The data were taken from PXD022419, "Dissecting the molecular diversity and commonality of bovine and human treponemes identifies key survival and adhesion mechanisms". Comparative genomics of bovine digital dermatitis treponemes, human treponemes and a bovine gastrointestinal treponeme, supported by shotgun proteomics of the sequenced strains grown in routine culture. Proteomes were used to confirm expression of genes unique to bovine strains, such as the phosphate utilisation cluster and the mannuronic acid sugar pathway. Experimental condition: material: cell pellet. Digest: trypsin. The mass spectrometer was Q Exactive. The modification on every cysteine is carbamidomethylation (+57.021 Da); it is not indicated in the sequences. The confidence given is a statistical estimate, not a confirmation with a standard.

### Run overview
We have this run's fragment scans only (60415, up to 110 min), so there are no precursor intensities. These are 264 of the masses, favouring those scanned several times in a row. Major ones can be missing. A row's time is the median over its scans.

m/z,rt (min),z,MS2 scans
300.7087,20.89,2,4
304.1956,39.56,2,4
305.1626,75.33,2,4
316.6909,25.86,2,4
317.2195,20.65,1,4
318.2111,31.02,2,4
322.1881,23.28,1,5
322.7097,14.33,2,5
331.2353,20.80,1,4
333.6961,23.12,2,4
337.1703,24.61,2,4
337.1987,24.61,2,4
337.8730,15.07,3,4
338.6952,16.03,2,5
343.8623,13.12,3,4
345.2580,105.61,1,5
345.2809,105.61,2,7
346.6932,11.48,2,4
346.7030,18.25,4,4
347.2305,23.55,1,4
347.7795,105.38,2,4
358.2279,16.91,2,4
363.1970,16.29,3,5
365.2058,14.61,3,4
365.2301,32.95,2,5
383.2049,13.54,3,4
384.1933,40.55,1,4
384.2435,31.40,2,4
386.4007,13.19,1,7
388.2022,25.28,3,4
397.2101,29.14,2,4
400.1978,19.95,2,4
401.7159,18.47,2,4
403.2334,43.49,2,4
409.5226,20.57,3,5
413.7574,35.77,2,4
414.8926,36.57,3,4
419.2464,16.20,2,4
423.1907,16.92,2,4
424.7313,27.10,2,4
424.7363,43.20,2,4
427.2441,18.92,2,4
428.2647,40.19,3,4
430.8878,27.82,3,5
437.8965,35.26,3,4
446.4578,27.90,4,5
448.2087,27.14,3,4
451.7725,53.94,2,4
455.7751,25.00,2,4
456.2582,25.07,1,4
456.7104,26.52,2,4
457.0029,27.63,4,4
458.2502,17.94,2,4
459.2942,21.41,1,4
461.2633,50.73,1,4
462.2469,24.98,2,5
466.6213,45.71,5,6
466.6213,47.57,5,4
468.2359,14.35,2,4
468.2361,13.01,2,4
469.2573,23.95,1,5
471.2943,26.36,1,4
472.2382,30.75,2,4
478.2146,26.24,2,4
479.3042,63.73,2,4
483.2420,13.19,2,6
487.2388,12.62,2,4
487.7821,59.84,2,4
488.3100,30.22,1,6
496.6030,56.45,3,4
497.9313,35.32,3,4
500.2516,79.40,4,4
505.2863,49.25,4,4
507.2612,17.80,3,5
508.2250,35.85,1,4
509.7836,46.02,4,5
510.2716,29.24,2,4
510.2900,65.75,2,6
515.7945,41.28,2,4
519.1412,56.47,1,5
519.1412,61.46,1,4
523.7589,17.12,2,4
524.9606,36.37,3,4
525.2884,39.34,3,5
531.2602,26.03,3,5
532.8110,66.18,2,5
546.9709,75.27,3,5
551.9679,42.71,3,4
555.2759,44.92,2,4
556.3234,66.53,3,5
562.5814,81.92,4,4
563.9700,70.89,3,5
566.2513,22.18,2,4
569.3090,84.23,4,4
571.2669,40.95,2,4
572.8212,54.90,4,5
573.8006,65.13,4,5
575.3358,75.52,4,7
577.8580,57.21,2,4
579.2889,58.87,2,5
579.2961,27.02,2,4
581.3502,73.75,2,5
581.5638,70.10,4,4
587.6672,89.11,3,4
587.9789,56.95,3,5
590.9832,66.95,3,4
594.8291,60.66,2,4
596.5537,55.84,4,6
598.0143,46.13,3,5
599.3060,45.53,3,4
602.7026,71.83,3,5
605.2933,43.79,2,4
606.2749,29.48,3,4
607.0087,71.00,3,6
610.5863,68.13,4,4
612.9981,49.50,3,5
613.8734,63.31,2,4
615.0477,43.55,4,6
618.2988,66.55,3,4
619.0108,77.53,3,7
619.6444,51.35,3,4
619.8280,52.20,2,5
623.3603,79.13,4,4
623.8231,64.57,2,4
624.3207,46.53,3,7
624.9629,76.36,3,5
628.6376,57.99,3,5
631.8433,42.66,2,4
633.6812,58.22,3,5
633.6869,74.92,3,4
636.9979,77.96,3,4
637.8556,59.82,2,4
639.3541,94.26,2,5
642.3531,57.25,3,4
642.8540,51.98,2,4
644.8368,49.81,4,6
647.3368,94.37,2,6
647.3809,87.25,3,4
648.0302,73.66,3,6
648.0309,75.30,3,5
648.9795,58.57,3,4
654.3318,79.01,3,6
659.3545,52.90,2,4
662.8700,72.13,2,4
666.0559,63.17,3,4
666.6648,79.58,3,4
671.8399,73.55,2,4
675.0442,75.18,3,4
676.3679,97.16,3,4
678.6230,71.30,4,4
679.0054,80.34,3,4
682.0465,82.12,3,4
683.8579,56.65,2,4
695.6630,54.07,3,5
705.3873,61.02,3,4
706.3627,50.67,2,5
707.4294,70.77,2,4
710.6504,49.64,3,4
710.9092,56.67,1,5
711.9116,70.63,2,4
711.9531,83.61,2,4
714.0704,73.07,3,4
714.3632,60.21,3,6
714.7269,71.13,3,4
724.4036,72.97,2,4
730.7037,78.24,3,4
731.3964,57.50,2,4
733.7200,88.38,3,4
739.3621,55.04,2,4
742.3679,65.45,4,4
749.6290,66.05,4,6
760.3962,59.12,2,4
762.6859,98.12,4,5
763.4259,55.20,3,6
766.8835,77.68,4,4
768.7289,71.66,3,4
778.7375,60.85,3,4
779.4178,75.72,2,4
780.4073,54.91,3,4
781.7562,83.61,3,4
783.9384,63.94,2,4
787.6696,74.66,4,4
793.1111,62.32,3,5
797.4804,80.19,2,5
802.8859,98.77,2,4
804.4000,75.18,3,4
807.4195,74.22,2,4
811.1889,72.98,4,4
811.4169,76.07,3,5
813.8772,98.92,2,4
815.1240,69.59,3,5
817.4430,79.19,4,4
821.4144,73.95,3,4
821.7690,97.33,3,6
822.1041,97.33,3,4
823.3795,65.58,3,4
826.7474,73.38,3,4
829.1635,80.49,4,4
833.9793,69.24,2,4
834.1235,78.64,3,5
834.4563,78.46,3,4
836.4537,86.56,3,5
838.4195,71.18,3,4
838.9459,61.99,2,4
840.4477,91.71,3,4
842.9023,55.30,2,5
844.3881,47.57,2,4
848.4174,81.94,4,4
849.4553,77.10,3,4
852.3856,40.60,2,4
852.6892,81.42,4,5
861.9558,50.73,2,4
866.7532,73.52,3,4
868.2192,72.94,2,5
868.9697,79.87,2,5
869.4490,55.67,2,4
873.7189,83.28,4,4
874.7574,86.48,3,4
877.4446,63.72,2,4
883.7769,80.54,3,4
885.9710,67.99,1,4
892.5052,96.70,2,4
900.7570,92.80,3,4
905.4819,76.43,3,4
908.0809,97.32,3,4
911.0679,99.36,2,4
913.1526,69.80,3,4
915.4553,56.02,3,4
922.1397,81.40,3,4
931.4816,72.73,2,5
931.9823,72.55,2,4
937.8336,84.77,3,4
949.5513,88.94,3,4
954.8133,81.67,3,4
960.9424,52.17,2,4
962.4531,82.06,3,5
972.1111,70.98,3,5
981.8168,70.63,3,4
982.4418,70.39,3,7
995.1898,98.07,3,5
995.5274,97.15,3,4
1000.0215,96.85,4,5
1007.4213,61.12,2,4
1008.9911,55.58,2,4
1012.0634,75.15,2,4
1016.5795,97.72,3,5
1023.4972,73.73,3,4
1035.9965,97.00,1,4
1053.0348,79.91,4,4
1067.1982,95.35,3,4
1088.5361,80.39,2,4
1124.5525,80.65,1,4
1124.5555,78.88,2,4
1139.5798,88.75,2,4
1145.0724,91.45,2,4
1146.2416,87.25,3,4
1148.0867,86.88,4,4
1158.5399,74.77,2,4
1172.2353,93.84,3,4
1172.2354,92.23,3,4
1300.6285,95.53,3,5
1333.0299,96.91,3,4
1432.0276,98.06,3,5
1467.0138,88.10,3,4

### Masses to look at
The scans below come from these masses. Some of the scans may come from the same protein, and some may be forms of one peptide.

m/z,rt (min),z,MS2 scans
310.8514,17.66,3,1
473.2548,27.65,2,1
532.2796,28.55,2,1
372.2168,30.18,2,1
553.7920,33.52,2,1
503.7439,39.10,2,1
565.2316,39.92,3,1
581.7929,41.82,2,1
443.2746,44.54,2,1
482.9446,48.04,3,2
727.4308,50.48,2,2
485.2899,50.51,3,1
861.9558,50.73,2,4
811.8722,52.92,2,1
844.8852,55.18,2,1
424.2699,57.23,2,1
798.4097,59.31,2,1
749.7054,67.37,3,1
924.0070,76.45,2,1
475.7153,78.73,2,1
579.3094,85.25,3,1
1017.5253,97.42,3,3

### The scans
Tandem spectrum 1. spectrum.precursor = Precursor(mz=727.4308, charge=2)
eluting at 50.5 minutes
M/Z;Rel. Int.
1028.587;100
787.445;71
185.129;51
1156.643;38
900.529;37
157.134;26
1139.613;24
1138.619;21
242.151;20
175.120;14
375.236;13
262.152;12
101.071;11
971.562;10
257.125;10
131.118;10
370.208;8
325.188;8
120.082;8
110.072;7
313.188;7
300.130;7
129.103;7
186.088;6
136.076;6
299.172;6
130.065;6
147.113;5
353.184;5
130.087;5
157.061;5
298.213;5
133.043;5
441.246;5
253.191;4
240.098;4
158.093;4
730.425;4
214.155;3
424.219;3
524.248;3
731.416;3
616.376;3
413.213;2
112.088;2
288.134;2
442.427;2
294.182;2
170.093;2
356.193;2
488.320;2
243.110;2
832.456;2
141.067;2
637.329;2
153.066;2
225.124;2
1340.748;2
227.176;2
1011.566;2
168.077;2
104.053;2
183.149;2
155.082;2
Assignments:
101.071,Imm-Q
112.088,Imm-R-NH3
157.134,a2
158.093,y1-NH3
175.120,y1
185.129,b2
186.088,internal QG
214.155,internal IQ-CO
227.176,internal II
242.151,internal IQ
243.110,internal NQ
257.125,internal QGA
262.152,y2
298.213,b3
299.172,internal IQG
300.130,internal GNQ
313.188,internal AIQ
356.193,internal NQI
370.208,internal AIQG
375.236,y3
413.213,internal IGNQ
488.320,y4
616.376,y5
730.425,y6
787.445,y7
900.529,y8
971.562,y9
1011.566,y10-NH3
1028.587,y10
1139.613,y11-NH3
1156.643,y11
Rank 1: IAIQGAIGNQIISR - confident, 99%
Protein: Elongation factor 4 (lepA, A0A0B7GSE2, Treponema phagedenis)

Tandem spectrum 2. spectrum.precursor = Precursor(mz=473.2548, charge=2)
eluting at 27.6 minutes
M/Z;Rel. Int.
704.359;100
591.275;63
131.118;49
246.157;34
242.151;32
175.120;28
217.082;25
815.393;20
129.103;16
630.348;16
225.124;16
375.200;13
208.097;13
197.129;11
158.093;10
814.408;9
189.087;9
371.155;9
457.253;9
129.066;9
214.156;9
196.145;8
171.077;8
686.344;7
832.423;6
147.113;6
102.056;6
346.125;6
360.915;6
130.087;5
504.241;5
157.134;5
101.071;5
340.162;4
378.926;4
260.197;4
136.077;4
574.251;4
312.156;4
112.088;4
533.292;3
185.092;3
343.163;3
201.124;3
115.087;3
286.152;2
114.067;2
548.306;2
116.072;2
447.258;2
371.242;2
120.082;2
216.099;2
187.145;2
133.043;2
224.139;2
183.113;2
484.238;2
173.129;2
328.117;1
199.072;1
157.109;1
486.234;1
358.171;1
Assignments:
101.071,Imm-Q
102.056,Imm-E
112.088,Imm-R-NH3
157.109,y1-H2O
158.093,y1-NH3
173.129,internal IS-CO
175.120,y1
183.113,internal IS-H2O
189.087,internal SE-CO
199.072,internal SE-H2O
201.124,internal IS
214.156,a2
217.082,internal SE
224.139,b2-H2O
225.124,b2-NH3
242.151,b2
246.157,y2
328.117,internal SEE-H2O
346.125,internal SEE
358.171,y3-NH3
375.200,y3
486.234,y4-H2O
504.241,y4
574.251,y5-NH3
591.275,y5
686.344,y6-H2O
704.359,y6
814.408,y7-H2O
815.393,y7-NH3
832.423,y7
Rank 1: LQISEEAR - confident, 99%
Protein: Uncharacterized protein (FUT82_15895, A0A0B7H2Z3, Treponema phagedenis)

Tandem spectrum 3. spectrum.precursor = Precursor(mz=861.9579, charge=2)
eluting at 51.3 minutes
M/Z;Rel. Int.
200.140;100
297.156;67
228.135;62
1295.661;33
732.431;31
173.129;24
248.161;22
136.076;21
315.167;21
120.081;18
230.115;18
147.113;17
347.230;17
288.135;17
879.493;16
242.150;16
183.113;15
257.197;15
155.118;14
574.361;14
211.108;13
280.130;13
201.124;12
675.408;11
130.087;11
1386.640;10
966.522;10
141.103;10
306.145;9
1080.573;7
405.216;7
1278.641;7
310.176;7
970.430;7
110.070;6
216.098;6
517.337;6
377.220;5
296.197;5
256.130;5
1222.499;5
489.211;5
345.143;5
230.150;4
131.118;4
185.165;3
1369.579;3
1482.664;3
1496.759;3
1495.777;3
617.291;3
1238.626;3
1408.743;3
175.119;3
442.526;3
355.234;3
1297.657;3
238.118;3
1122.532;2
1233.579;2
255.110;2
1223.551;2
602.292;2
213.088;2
Assignments:
120.081,Imm-F
130.087,y1-NH3
147.113,y1
173.129,internal IS-CO
183.113,internal IS-H2O
200.140,a2
201.124,internal IS
211.108,b2-NH3
216.098,internal TN
228.135,b2
230.150,y2-H2O
248.161,y2
288.135,internal FGT-H2O
297.156,b3-H2O
306.145,internal FGT
315.167,b3
347.230,y3
517.337,y5
574.361,y6
675.408,y7
732.431,y8
879.493,y9
966.522,y10
1080.573,y11
1238.626,y13
1278.641,y14-NH3
1295.661,y14
1408.743,y15
1495.777,y16
Rank 1: NISIGGTNSFGTGGIVTK - confident, 99%
Protein: Glutamate 5-kinase (proB, A0A0B7GZ15, Treponema phagedenis)

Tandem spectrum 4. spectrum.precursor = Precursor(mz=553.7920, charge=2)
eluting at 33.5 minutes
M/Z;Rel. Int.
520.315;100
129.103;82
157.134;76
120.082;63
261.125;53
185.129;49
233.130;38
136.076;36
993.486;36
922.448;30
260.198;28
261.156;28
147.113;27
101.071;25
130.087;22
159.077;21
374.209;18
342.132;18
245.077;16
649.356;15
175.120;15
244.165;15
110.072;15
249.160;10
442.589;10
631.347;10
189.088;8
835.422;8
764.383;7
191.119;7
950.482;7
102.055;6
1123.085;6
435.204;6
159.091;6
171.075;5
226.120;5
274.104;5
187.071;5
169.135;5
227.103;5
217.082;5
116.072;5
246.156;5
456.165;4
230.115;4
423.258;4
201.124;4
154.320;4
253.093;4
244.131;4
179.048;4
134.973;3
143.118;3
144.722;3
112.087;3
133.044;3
Assignments:
102.055,Imm-E
129.103,y1-H2O
130.087,y1-NH3
136.076,Imm-Y
147.113,y1
157.134,a2
159.077,internal AS
185.129,b2
187.071,internal AD
217.082,internal DE-CO
227.103,internal EP
230.115,internal ASA
233.130,internal PY-CO
244.165,a3
245.077,internal DE
260.198,y2
261.125,internal PY
274.104,internal SAD
342.132,internal DEP
374.209,internal PYI
423.258,y3
520.315,y4
631.347,y5-H2O
649.356,y5
764.383,y6
835.422,y7
922.448,y8
993.486,y9
Rank 1: IASADEPYIK - confident, 99%
Protein: Elongation factor 4 (lepA, A0A0B7GSE2, Treponema phagedenis)

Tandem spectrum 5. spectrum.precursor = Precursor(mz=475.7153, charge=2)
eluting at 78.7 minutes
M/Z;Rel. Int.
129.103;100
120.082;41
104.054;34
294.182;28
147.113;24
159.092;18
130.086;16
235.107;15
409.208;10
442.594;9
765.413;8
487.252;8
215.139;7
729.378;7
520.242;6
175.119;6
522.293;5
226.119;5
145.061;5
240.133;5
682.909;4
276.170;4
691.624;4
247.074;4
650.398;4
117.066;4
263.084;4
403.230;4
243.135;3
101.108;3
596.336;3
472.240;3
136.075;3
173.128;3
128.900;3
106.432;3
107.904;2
Assignments: none made
Rank 1: unidentified

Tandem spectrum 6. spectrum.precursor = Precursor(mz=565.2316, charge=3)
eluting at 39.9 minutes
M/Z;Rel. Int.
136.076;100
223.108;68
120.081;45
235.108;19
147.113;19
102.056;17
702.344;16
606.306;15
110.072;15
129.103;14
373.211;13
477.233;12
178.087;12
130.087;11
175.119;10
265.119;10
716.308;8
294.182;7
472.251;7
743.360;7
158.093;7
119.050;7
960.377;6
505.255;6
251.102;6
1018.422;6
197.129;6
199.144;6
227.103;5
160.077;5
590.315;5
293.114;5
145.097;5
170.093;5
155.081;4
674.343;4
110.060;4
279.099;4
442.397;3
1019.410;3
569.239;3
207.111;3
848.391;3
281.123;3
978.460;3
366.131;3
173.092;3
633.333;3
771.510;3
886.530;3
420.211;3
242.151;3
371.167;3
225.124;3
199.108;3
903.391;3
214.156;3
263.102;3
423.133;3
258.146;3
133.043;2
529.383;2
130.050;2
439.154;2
Assignments:
110.072,Imm-H
120.081,Imm-F
133.043,Imm-C(cam)
136.076,Imm-Y
158.093,y1-NH3
175.119,y1
223.108,a2
235.108,internal DF-CO
251.102,b2
263.102,internal DF
279.099,internal YD
366.131,b3
505.255,y4
606.306,y5
743.360,y6
903.391,y7
1018.422,y8
Rank 1: SYDFYDCHTMAQR - confident, 99%
Protein: Uncharacterized protein (FUT82_15895, A0A0B7H2Z3, Treponema phagedenis)

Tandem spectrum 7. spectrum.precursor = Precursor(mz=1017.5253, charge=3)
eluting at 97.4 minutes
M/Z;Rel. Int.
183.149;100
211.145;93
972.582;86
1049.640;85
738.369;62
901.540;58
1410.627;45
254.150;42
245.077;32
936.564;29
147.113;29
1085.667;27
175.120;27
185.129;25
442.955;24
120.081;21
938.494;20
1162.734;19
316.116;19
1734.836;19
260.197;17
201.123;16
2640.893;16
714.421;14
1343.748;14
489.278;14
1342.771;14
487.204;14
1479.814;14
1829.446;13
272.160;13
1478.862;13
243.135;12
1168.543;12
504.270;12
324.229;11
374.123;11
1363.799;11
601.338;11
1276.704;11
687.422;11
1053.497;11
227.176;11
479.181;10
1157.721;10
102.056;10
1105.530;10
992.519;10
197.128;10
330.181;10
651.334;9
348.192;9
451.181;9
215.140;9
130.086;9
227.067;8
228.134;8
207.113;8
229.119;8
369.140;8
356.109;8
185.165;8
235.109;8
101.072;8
Assignments:
102.056,Imm-E
120.081,Imm-F
130.086,y1-NH3
147.113,y1
254.150,b3-H2O
260.197,y2
272.160,b3
324.229,internal PII
330.181,internal LFS-H2O
348.192,internal LFS
487.204,internal LEED
504.270,y4
601.338,b6-H2O
651.334,y5
714.421,b7-H2O
738.369,y6
938.494,y8
1053.497,y9
1105.530,b10
1410.627,y12
Rank 1: GTLFSLLEEDIVPIINENDSISFDEIK - probable, 90%
Protein: Glutamate 5-kinase (proB, A0A0B7GZ15, Treponema phagedenis)
Likely also present: IAQSGRPLLIIAEDVEGEALATLVVNSLR, 3+, precursor 1016.58. Ions: y1 175.120, b2 185.129, y4 489.278, y8 901.540, b9 936.564, y9 972.582, b10 1049.640, y10 1085.667, b11 1162.734, y13 1342.771

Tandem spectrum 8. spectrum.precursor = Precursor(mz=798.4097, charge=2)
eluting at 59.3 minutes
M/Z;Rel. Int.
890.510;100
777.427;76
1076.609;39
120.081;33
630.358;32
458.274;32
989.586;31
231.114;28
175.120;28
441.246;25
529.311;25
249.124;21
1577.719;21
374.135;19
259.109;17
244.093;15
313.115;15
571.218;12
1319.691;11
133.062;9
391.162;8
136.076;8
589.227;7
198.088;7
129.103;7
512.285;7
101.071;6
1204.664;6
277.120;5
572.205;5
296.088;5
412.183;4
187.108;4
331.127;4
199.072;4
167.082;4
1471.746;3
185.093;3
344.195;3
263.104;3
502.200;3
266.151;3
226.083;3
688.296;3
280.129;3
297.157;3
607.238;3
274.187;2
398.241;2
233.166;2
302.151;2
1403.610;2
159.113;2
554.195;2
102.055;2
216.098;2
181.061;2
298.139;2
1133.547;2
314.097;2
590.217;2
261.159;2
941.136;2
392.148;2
Assignments:
101.071,Imm-Q
102.055,a1
120.081,Imm-F
159.113,internal SV-CO
167.082,internal PS-H2O
175.120,y1
185.093,internal PS
187.108,internal SV
198.088,internal QS-H2O
216.098,internal QS
233.166,internal IF-CO
244.093,internal DQ
249.124,a2
259.109,b2-H2O
261.159,internal IF
263.104,internal FD
274.187,y2
277.120,b2
313.115,internal DQS-H2O
331.127,internal DQS
344.195,y3-NH3
374.135,b3-H2O
391.162,internal FDQ
392.148,b3
441.246,y4-NH3
458.274,y4
502.200,b4-H2O
512.285,y5-NH3
529.311,y5
589.227,b5-H2O
590.217,b5-NH3
607.238,b5
630.358,y6
688.296,b6-H2O
777.427,y7
890.510,y8
989.586,y9
1076.609,y10
1204.664,y11
1319.691,y12
Rank 1: EFDQSVIFTAPSVR - confident, 99%
Protein: Elongation factor 4 (lepA, A0A0B7GSE2, Treponema phagedenis)

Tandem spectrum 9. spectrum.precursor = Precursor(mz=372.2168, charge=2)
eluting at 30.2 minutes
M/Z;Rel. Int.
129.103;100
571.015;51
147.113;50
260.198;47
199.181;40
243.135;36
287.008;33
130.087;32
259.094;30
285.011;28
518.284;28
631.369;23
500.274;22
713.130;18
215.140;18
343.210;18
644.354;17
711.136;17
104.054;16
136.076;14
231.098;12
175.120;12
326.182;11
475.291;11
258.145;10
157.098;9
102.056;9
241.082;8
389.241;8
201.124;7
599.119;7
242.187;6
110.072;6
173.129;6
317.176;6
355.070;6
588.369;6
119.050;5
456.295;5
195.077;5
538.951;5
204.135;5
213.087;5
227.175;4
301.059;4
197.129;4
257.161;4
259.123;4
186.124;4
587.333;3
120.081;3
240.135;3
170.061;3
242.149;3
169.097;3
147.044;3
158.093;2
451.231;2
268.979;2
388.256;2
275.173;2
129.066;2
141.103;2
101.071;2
Assignments:
104.054,Imm-M
129.103,a2
157.098,b2
158.093,y1-NH3
175.120,y1
326.182,y3-NH3
343.210,y3
456.295,y4
587.333,y5
644.354,y6
Rank 1: VGMIPAR - confident, 99%
Protein: PHP domain protein (TPHV1_170020, A0A0B7GRQ1, Treponema phagedenis)

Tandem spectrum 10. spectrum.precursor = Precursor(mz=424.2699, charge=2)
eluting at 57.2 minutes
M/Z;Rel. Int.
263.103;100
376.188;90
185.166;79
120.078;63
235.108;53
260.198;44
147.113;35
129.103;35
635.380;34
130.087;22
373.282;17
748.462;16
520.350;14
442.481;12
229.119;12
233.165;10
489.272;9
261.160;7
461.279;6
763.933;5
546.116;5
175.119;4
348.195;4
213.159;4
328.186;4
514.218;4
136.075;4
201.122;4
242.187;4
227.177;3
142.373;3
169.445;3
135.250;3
Assignments:
129.103,y1-H2O
130.087,y1-NH3
147.113,y1
185.166,a2
201.122,internal ID-CO
213.159,b2
227.177,internal LL
229.119,internal ID
233.165,internal FL-CO
235.108,internal DF-CO
242.187,y2-H2O
260.198,y2
261.160,internal FL
263.103,internal DF
328.186,b3
373.282,y3
376.188,internal IDF
489.272,internal IDFL
520.350,y4
635.380,y5
748.462,y6
Rank 1: VIDFLLK - possible, 50%; else VIDFLIK - possible, 50%
Leucine and isoleucine cannot be told apart here.
Protein: DUF368 domain-containing protein (FUT82_02900, A0A0B7H1N2, Treponema phagedenis)

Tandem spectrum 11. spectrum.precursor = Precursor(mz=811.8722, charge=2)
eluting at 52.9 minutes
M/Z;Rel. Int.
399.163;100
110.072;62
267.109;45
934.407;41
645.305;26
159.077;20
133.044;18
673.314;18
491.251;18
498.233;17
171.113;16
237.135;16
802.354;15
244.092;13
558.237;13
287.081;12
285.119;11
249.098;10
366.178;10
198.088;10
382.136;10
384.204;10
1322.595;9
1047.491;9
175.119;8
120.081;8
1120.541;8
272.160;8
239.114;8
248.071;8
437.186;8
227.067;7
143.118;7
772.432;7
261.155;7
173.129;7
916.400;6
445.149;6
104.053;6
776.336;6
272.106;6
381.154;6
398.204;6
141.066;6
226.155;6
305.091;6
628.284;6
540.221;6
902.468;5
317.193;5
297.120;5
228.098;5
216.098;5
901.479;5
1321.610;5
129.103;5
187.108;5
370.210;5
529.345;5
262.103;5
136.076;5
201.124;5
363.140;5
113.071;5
Assignments:
104.053,Imm-M
110.072,Imm-H
120.081,Imm-F
133.044,Imm-C(cam)
141.066,internal GT-H2O
143.118,a2
159.077,internal GT
171.113,b2
198.088,internal GTG-H2O
216.098,internal GTG
237.135,internal VH
239.114,internal HE-CO
244.092,y2-H2O
248.071,internal SC
249.098,internal HE-H2O
262.103,y2
267.109,internal HE
272.160,b3
287.081,internal GSC-H2O
305.091,internal GSC
366.178,internal VHE
381.154,y3-H2O
382.136,y3-NH3
384.204,internal FVH
398.204,b5-H2O
399.163,y3
437.186,internal GTMF
498.233,y4
558.237,b6-H2O
645.305,y5
776.336,y6
916.400,y8-H2O
934.407,y8
1047.491,y9
Rank 1: LGTGSCIGTMFVHEN - confident, 99%
Protein: Glutamate 5-kinase (proB, A0A0B7GZ15, Treponema phagedenis)
Likely also present: VSLSDSMENEVIAAR, 2+, precursor 810.90. Ions: y1 175.119, b2 187.108, y3 317.193, y5 529.345, y7 772.432, y8 901.479, y12 1321.610

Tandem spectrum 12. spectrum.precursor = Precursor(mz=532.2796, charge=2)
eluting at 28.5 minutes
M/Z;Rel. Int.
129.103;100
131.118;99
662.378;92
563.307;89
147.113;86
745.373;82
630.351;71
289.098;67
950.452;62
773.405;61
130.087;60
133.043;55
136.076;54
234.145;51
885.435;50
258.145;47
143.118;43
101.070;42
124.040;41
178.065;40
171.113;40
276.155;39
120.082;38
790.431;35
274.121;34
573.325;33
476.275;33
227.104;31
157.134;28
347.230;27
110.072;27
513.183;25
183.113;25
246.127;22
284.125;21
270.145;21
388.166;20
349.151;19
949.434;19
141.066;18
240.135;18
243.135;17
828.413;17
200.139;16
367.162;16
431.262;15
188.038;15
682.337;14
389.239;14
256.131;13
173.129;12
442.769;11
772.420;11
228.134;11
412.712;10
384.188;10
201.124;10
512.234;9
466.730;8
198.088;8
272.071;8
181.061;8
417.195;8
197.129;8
Assignments:
101.070,Imm-Q
129.103,y1-H2O
130.087,y1-NH3
133.043,Imm-C(cam)
147.113,y1
246.127,a2
258.145,y2-H2O
274.121,b2
276.155,y2
388.166,internal CQV
389.239,y3
417.195,internal SSLE
466.730,y8-H2O^2
476.275,y4
563.307,y5
662.378,y6
772.420,y7-H2O
773.405,y7-NH3
790.431,y7
950.452,y8
Rank 1: ICQVSSLEK - confident, 99%
Protein: PHP domain protein (TPHV1_170020, A0A0B7GRQ1, Treponema phagedenis)

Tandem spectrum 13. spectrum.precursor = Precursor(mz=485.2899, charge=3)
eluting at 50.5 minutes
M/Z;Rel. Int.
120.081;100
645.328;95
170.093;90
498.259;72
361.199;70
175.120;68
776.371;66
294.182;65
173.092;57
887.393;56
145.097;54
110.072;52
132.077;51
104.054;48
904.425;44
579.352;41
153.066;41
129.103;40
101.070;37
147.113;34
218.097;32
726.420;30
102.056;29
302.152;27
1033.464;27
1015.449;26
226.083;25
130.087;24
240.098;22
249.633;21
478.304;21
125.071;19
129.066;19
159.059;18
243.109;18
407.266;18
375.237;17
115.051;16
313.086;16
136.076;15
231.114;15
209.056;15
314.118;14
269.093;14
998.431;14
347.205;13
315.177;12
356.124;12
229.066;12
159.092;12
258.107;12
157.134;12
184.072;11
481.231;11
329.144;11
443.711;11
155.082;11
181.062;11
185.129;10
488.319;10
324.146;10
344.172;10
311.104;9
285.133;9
The same neutral mass as scan 1, in a different charge state and at about the same time. The peaks in common include scan 1's b2, y1, y3 and y4.
Assignments:
101.070,Imm-Q
157.134,a2
175.120,y1
185.129,b2
375.237,y3
488.319,y4
Rank 1: IAIQGAIGNQIISR - probable, 90%
Protein: Elongation factor 4 (lepA, A0A0B7GSE2, Treponema phagedenis)
Likely also present: NQFTAIFK, 2+, precursor 484.77. Ions: y1 147.113, b2 243.109, y2 294.182, y3 407.266, y4 478.304, y5 579.352, y6 726.420

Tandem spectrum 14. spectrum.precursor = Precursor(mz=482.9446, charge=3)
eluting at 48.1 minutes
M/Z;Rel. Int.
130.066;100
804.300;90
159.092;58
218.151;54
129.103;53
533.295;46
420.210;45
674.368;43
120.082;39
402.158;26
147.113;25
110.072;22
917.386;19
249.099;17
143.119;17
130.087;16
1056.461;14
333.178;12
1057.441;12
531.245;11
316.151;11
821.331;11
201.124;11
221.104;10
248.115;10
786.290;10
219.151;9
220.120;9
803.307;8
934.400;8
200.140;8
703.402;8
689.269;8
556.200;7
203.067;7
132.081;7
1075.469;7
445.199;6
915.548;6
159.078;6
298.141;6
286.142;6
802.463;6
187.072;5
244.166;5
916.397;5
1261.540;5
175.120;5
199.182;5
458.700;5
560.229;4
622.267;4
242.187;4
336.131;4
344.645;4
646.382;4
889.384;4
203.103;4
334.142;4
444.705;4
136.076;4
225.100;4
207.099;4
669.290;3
Assignments:
120.082,Imm-F
175.120,y1
219.151,a2
674.368,y6
802.463,y7
915.548,y8
Rank 1: VFEGVLKPGMTIR - probable, 90%
Protein: Elongation factor 4 (lepA, A0A0B7GSE2, Treponema phagedenis)
Likely also present: QHSSHEDLWTGIISDAK, 4+, precursor 481.74. Ions: y1 147.113, y2 218.151, y3 333.178, y4 420.210, y5 533.295, y7 703.402, b8 934.400

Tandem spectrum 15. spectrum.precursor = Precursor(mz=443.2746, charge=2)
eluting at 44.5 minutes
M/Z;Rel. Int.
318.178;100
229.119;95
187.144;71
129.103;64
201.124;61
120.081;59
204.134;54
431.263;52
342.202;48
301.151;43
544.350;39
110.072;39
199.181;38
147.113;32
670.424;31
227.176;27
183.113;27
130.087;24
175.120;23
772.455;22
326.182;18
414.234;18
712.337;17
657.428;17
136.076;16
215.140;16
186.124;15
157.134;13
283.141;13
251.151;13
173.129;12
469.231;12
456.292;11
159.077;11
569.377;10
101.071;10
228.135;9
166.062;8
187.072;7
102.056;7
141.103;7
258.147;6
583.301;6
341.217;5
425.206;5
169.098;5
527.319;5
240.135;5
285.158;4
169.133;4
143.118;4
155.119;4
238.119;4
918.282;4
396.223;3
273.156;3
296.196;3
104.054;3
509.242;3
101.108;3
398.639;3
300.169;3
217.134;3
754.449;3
Assignments:
101.108,Imm-K
129.103,y1-H2O
130.087,y1-NH3
147.113,y1
186.124,y2-H2O
199.181,internal IL-CO
201.124,a2
204.134,y2
227.176,internal IL
228.135,internal IN
229.119,b2
285.158,internal ING
300.169,y3-H2O
301.151,y3-NH3
318.178,y3
341.217,internal LIN
342.202,b3
414.234,y4-NH3
431.263,y4
527.319,y5-NH3
544.350,y5
657.428,y6
754.449,y7-H2O
772.455,y7
Rank 1: IDILINGK - probable, 95%
Protein: Elongation factor 4 (lepA, A0A0B7GSE2, Treponema phagedenis)

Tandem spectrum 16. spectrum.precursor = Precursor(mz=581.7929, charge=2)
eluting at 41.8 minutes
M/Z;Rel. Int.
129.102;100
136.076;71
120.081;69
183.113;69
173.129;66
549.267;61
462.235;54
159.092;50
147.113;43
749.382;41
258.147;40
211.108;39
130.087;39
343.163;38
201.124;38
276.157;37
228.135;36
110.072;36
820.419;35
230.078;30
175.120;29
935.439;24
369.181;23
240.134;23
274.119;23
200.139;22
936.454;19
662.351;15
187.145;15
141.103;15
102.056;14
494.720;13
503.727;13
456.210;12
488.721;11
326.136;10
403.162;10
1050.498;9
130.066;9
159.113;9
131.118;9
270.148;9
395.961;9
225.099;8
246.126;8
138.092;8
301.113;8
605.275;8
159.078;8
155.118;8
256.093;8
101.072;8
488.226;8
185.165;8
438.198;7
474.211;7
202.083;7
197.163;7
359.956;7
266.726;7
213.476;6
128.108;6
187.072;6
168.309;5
Assignments:
102.056,Imm-E
129.102,y1-H2O
130.087,y1-NH3
147.113,y1
159.092,Imm-W
200.139,a2
211.108,b2-NH3
228.135,b2
258.147,y2-H2O
276.157,y2
301.113,internal NDA
326.136,b3-NH3
343.163,b3
403.162,internal SWE
462.235,y3
549.267,y4
662.351,y5
749.382,y6
820.419,y7
935.439,y8
Rank 1: LNDASLSWEK - confident, 99%
Protein: Elongation factor 4 (lepA, A0A0B7GSE2, Treponema phagedenis)

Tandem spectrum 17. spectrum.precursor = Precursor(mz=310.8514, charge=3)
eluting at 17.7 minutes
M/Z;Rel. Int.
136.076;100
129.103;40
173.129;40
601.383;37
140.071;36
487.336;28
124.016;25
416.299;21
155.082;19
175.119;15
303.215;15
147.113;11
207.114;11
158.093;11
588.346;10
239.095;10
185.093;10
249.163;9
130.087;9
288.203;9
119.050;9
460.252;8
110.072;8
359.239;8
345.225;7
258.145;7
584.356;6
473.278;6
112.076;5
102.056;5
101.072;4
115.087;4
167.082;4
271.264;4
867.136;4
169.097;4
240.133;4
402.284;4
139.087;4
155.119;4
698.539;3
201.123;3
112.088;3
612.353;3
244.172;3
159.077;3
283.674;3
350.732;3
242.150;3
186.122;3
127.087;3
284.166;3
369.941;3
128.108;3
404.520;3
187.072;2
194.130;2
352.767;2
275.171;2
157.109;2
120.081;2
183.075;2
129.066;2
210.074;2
Assignments:
102.056,a1
112.088,Imm-R-NH3
129.103,y1-H2O
130.087,y1-NH3
147.113,y1
244.172,y4^2
303.215,y2
350.732,y6^2
416.299,y3
487.336,y4
584.356,y5-NH3
601.383,y5
Rank 1: ETVNALRK - confident, 99%
Protein: Elongation factor 4 (lepA, A0A0B7GSE2, Treponema phagedenis)

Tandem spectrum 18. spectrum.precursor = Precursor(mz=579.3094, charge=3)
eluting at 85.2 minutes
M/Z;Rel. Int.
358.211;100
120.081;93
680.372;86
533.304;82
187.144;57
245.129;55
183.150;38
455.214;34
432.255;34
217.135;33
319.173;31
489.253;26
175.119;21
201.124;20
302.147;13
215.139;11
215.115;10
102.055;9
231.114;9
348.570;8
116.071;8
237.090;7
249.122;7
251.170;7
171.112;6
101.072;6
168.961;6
Assignments:
102.055,Imm-E
120.081,Imm-F
175.119,y1
187.144,internal TI-CO
201.124,internal IS
215.115,y2-NH3
215.139,internal TI
217.135,a2
231.114,internal FT-H2O
245.129,b2
249.122,internal FT
302.147,y3-NH3
319.173,y3
358.211,b3
432.255,y4
455.214,internal PIED
489.253,b4
533.304,y5
680.372,y6
Rank 1: PFLMPIEDIFTISGR - probable, 90%
Protein: Elongation factor Tu (tufA, A0A0B7GXP9, Treponema phagedenis)

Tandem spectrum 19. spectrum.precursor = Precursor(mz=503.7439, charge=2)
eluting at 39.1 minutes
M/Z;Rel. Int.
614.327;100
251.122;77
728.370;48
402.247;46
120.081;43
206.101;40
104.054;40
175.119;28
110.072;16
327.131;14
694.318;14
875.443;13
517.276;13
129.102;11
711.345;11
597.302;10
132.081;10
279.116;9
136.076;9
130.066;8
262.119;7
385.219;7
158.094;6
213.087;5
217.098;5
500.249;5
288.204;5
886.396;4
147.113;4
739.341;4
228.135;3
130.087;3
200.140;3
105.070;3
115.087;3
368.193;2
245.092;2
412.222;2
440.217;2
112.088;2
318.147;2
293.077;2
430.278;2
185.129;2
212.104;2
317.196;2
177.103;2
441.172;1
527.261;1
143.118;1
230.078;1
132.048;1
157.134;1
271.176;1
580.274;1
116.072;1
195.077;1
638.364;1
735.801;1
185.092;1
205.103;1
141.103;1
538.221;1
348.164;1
Assignments:
104.054,Imm-M
112.088,Imm-R-NH3
120.081,Imm-F
158.094,y1-NH3
175.119,y1
185.092,internal PD-CO
200.140,internal NI-CO
212.104,internal NP
213.087,internal PD
228.135,internal NI
230.078,internal DN
251.122,a2
262.119,internal FN
271.176,y2-NH3
279.116,b2
288.204,y2
327.131,internal NPD
385.219,y3-NH3
402.247,y3
440.217,internal PDNI
441.172,internal NPDN
500.249,y4-NH3
517.276,y4
597.302,y5-NH3
614.327,y5
711.345,y6-NH3
728.370,y6
875.443,y7
Rank 1: MFNPDNIR - confident, 99%
Protein: Elongation factor 4 (lepA, A0A0B7GSE2, Treponema phagedenis)

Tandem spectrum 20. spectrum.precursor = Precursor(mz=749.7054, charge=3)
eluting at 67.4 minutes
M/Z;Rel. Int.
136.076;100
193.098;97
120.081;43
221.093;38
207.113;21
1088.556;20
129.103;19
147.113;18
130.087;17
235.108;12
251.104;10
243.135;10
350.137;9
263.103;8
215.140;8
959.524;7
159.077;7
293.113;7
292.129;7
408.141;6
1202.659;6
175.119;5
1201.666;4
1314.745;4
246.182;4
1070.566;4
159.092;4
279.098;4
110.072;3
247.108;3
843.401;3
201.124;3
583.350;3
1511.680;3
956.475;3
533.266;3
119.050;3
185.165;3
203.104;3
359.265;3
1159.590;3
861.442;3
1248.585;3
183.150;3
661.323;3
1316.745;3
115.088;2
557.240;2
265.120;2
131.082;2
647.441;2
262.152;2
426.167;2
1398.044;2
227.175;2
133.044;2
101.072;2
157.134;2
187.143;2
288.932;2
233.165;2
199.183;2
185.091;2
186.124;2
Assignments:
120.081,Imm-F
129.103,y1-H2O
130.087,y1-NH3
131.082,internal AS-CO
136.076,Imm-Y
147.113,y1
159.077,internal AS
193.098,a2
199.183,internal LI-CO
207.113,internal YA-CO
215.140,internal EL-CO
221.093,b2
227.175,internal LI
235.108,internal YA
243.135,internal EL
246.182,y2
251.104,internal DY-CO
263.103,internal FD
265.120,internal YE-CO
279.098,internal DY
292.129,b3
293.113,internal YE
350.137,internal SFD
359.265,y3
408.141,internal DYE
426.167,internal FDY
861.442,y14^2
959.524,y8
1070.566,y9-H2O
1088.556,y9
1201.666,y10
1202.659,y10 M+1
1314.745,y11
Rank 1: GYASFDYELIEMRPTDLVK - confident, 99%
Protein: Elongation factor 4 (lepA, A0A0B7GSE2, Treponema phagedenis)

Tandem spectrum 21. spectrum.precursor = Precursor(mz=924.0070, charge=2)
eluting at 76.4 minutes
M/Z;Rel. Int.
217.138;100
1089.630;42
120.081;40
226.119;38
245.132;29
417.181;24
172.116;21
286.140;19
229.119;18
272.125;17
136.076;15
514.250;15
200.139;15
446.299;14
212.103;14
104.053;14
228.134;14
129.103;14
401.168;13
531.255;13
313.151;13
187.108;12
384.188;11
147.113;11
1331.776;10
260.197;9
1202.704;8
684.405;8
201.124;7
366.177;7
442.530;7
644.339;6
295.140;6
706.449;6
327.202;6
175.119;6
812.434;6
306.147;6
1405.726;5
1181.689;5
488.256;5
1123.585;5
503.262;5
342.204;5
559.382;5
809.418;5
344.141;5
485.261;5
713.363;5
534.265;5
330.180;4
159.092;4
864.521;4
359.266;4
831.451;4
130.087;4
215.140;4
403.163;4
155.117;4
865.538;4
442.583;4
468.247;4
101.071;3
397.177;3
Assignments:
101.071,Imm-Q
104.053,Imm-M
120.081,Imm-F
129.103,y1-H2O
130.087,y1-NH3
147.113,y1
187.108,internal SV
201.124,internal LS
217.138,a2
226.119,internal PQ
229.119,internal VE
245.132,b2
260.197,y2
272.125,internal GDV
286.140,internal IGD
295.140,internal PQS-H2O
306.147,internal SAF
313.151,internal PQS
342.204,internal VEL
359.266,y3
384.188,internal PQSA
401.168,internal GDVE
417.181,b4
446.299,y4
468.247,internal ELPQ
531.255,internal PQSAF
559.382,y5
644.339,internal PQSAFL
706.449,y6
864.521,y8
1089.630,y10
1202.704,y11
Rank 1: MIGDVELPQSAFLSVLK - confident, 99%
Protein: Elongation factor 4 (lepA, A0A0B7GSE2, Treponema phagedenis)

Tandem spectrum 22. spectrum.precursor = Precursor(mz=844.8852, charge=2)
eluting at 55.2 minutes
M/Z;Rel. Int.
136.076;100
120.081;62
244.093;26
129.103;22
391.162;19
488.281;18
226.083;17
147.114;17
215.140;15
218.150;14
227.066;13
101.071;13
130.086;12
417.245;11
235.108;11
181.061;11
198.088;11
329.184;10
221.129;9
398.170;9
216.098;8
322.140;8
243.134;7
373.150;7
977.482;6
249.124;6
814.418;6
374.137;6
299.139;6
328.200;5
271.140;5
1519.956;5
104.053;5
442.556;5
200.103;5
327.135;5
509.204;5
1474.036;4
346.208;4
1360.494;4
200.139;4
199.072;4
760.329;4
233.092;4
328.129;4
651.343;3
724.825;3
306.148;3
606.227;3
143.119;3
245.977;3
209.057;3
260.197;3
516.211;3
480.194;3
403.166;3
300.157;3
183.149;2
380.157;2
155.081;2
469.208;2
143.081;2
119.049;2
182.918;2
Assignments:
101.071,a1
120.081,Imm-F
129.103,y1-H2O
130.086,y1-NH3
136.076,Imm-Y
143.081,internal AA
147.114,y1
200.103,internal AQ
200.139,y2-H2O
216.098,a2
218.150,y2
226.083,b2-H2O
227.066,b2-NH3
235.108,internal AY
244.093,b2
271.140,internal AAQ
299.139,internal YY-CO
306.148,internal YAA
322.140,internal YSA
327.135,internal YY
328.200,y3-H2O
329.184,y3-NH3
346.208,y3
373.150,b3-H2O
374.137,b3-NH3
391.162,b3
398.170,internal FYS
417.245,y4
469.208,internal FYSA
488.281,y5
651.343,y6
814.418,y7
977.482,y8
Rank 1: QDFYSAYYYAAQAK - confident, 99%
Protein: Uncharacterized protein (FUT82_15895, A0A0B7H2Z3, Treponema phagedenis)

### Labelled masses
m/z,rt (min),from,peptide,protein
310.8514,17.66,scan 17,ETVNALRK,lepA
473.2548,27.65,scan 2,LQISEEAR,Uncharacterized protein (A0A0B7H2Z3)
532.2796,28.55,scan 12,ICQVSSLEK,PHP domain protein (A0A0B7GRQ1)
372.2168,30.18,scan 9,VGMIPAR,PHP domain protein (A0A0B7GRQ1)
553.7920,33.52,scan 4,IASADEPYIK,lepA
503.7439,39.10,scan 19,MFNPDNIR,lepA
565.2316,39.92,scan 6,SYDFYDCHTMAQR,Uncharacterized protein (A0A0B7H2Z3)
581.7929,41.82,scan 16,LNDASLSWEK,lepA
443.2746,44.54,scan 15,IDILINGK,lepA
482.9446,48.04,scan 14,VFEGVLKPGMTIR,lepA
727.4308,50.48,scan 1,IAIQGAIGNQIISR,lepA
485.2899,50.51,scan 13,IAIQGAIGNQIISR,lepA
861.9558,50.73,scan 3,NISIGGTNSFGTGGIVTK,proB
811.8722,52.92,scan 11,LGTGSCIGTMFVHEN,proB
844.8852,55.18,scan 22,QDFYSAYYYAAQAK,Uncharacterized protein (A0A0B7H2Z3)
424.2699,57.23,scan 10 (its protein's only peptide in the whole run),VIDFLLK (I or L uncertain),DUF368 domain-containing protein (A0A0B7H1N2) (rests on one peptide)
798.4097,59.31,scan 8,EFDQSVIFTAPSVR,lepA
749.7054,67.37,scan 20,GYASFDYELIEMRPTDLVK,lepA
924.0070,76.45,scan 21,MIGDVELPQSAFLSVLK,lepA
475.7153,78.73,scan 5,unassigned,-
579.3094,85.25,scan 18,PFLMPIEDIFTISGR,tufA
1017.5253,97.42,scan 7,GTLFSLLEEDIVPIINENDSISFDEIK,proB

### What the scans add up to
- Scans 1, 4, 8, 13, 14, 15, 16, 17, 19, 20 and 21: 10 peptides of Elongation factor 4 (lepA, A0A0B7GSE2, Treponema phagedenis). These scans cover residues 1-8, 215-227, 322-331, 361-374, 399-408, 468-494, 530-551 and 581-597 of its 601 residues.
- Scans 2, 6 and 22: 3 peptides of Uncharacterized protein (FUT82_15895, A0A0B7H2Z3, Treponema phagedenis). These scans cover residues 126-138, 179-186 and 217-230 of its 592 residues.
- Scans 3, 7 and 11: 3 peptides of Glutamate 5-kinase (proB, A0A0B7GZ15, Treponema phagedenis). These scans cover residues 124-150, 205-222 and 250-264 of its 264 residues.
- Scans 9 and 12: 2 peptides of PHP domain protein (TPHV1_170020, A0A0B7GRQ1, Treponema phagedenis). These scans cover residues 327-335 and 391-397 of its 869 residues.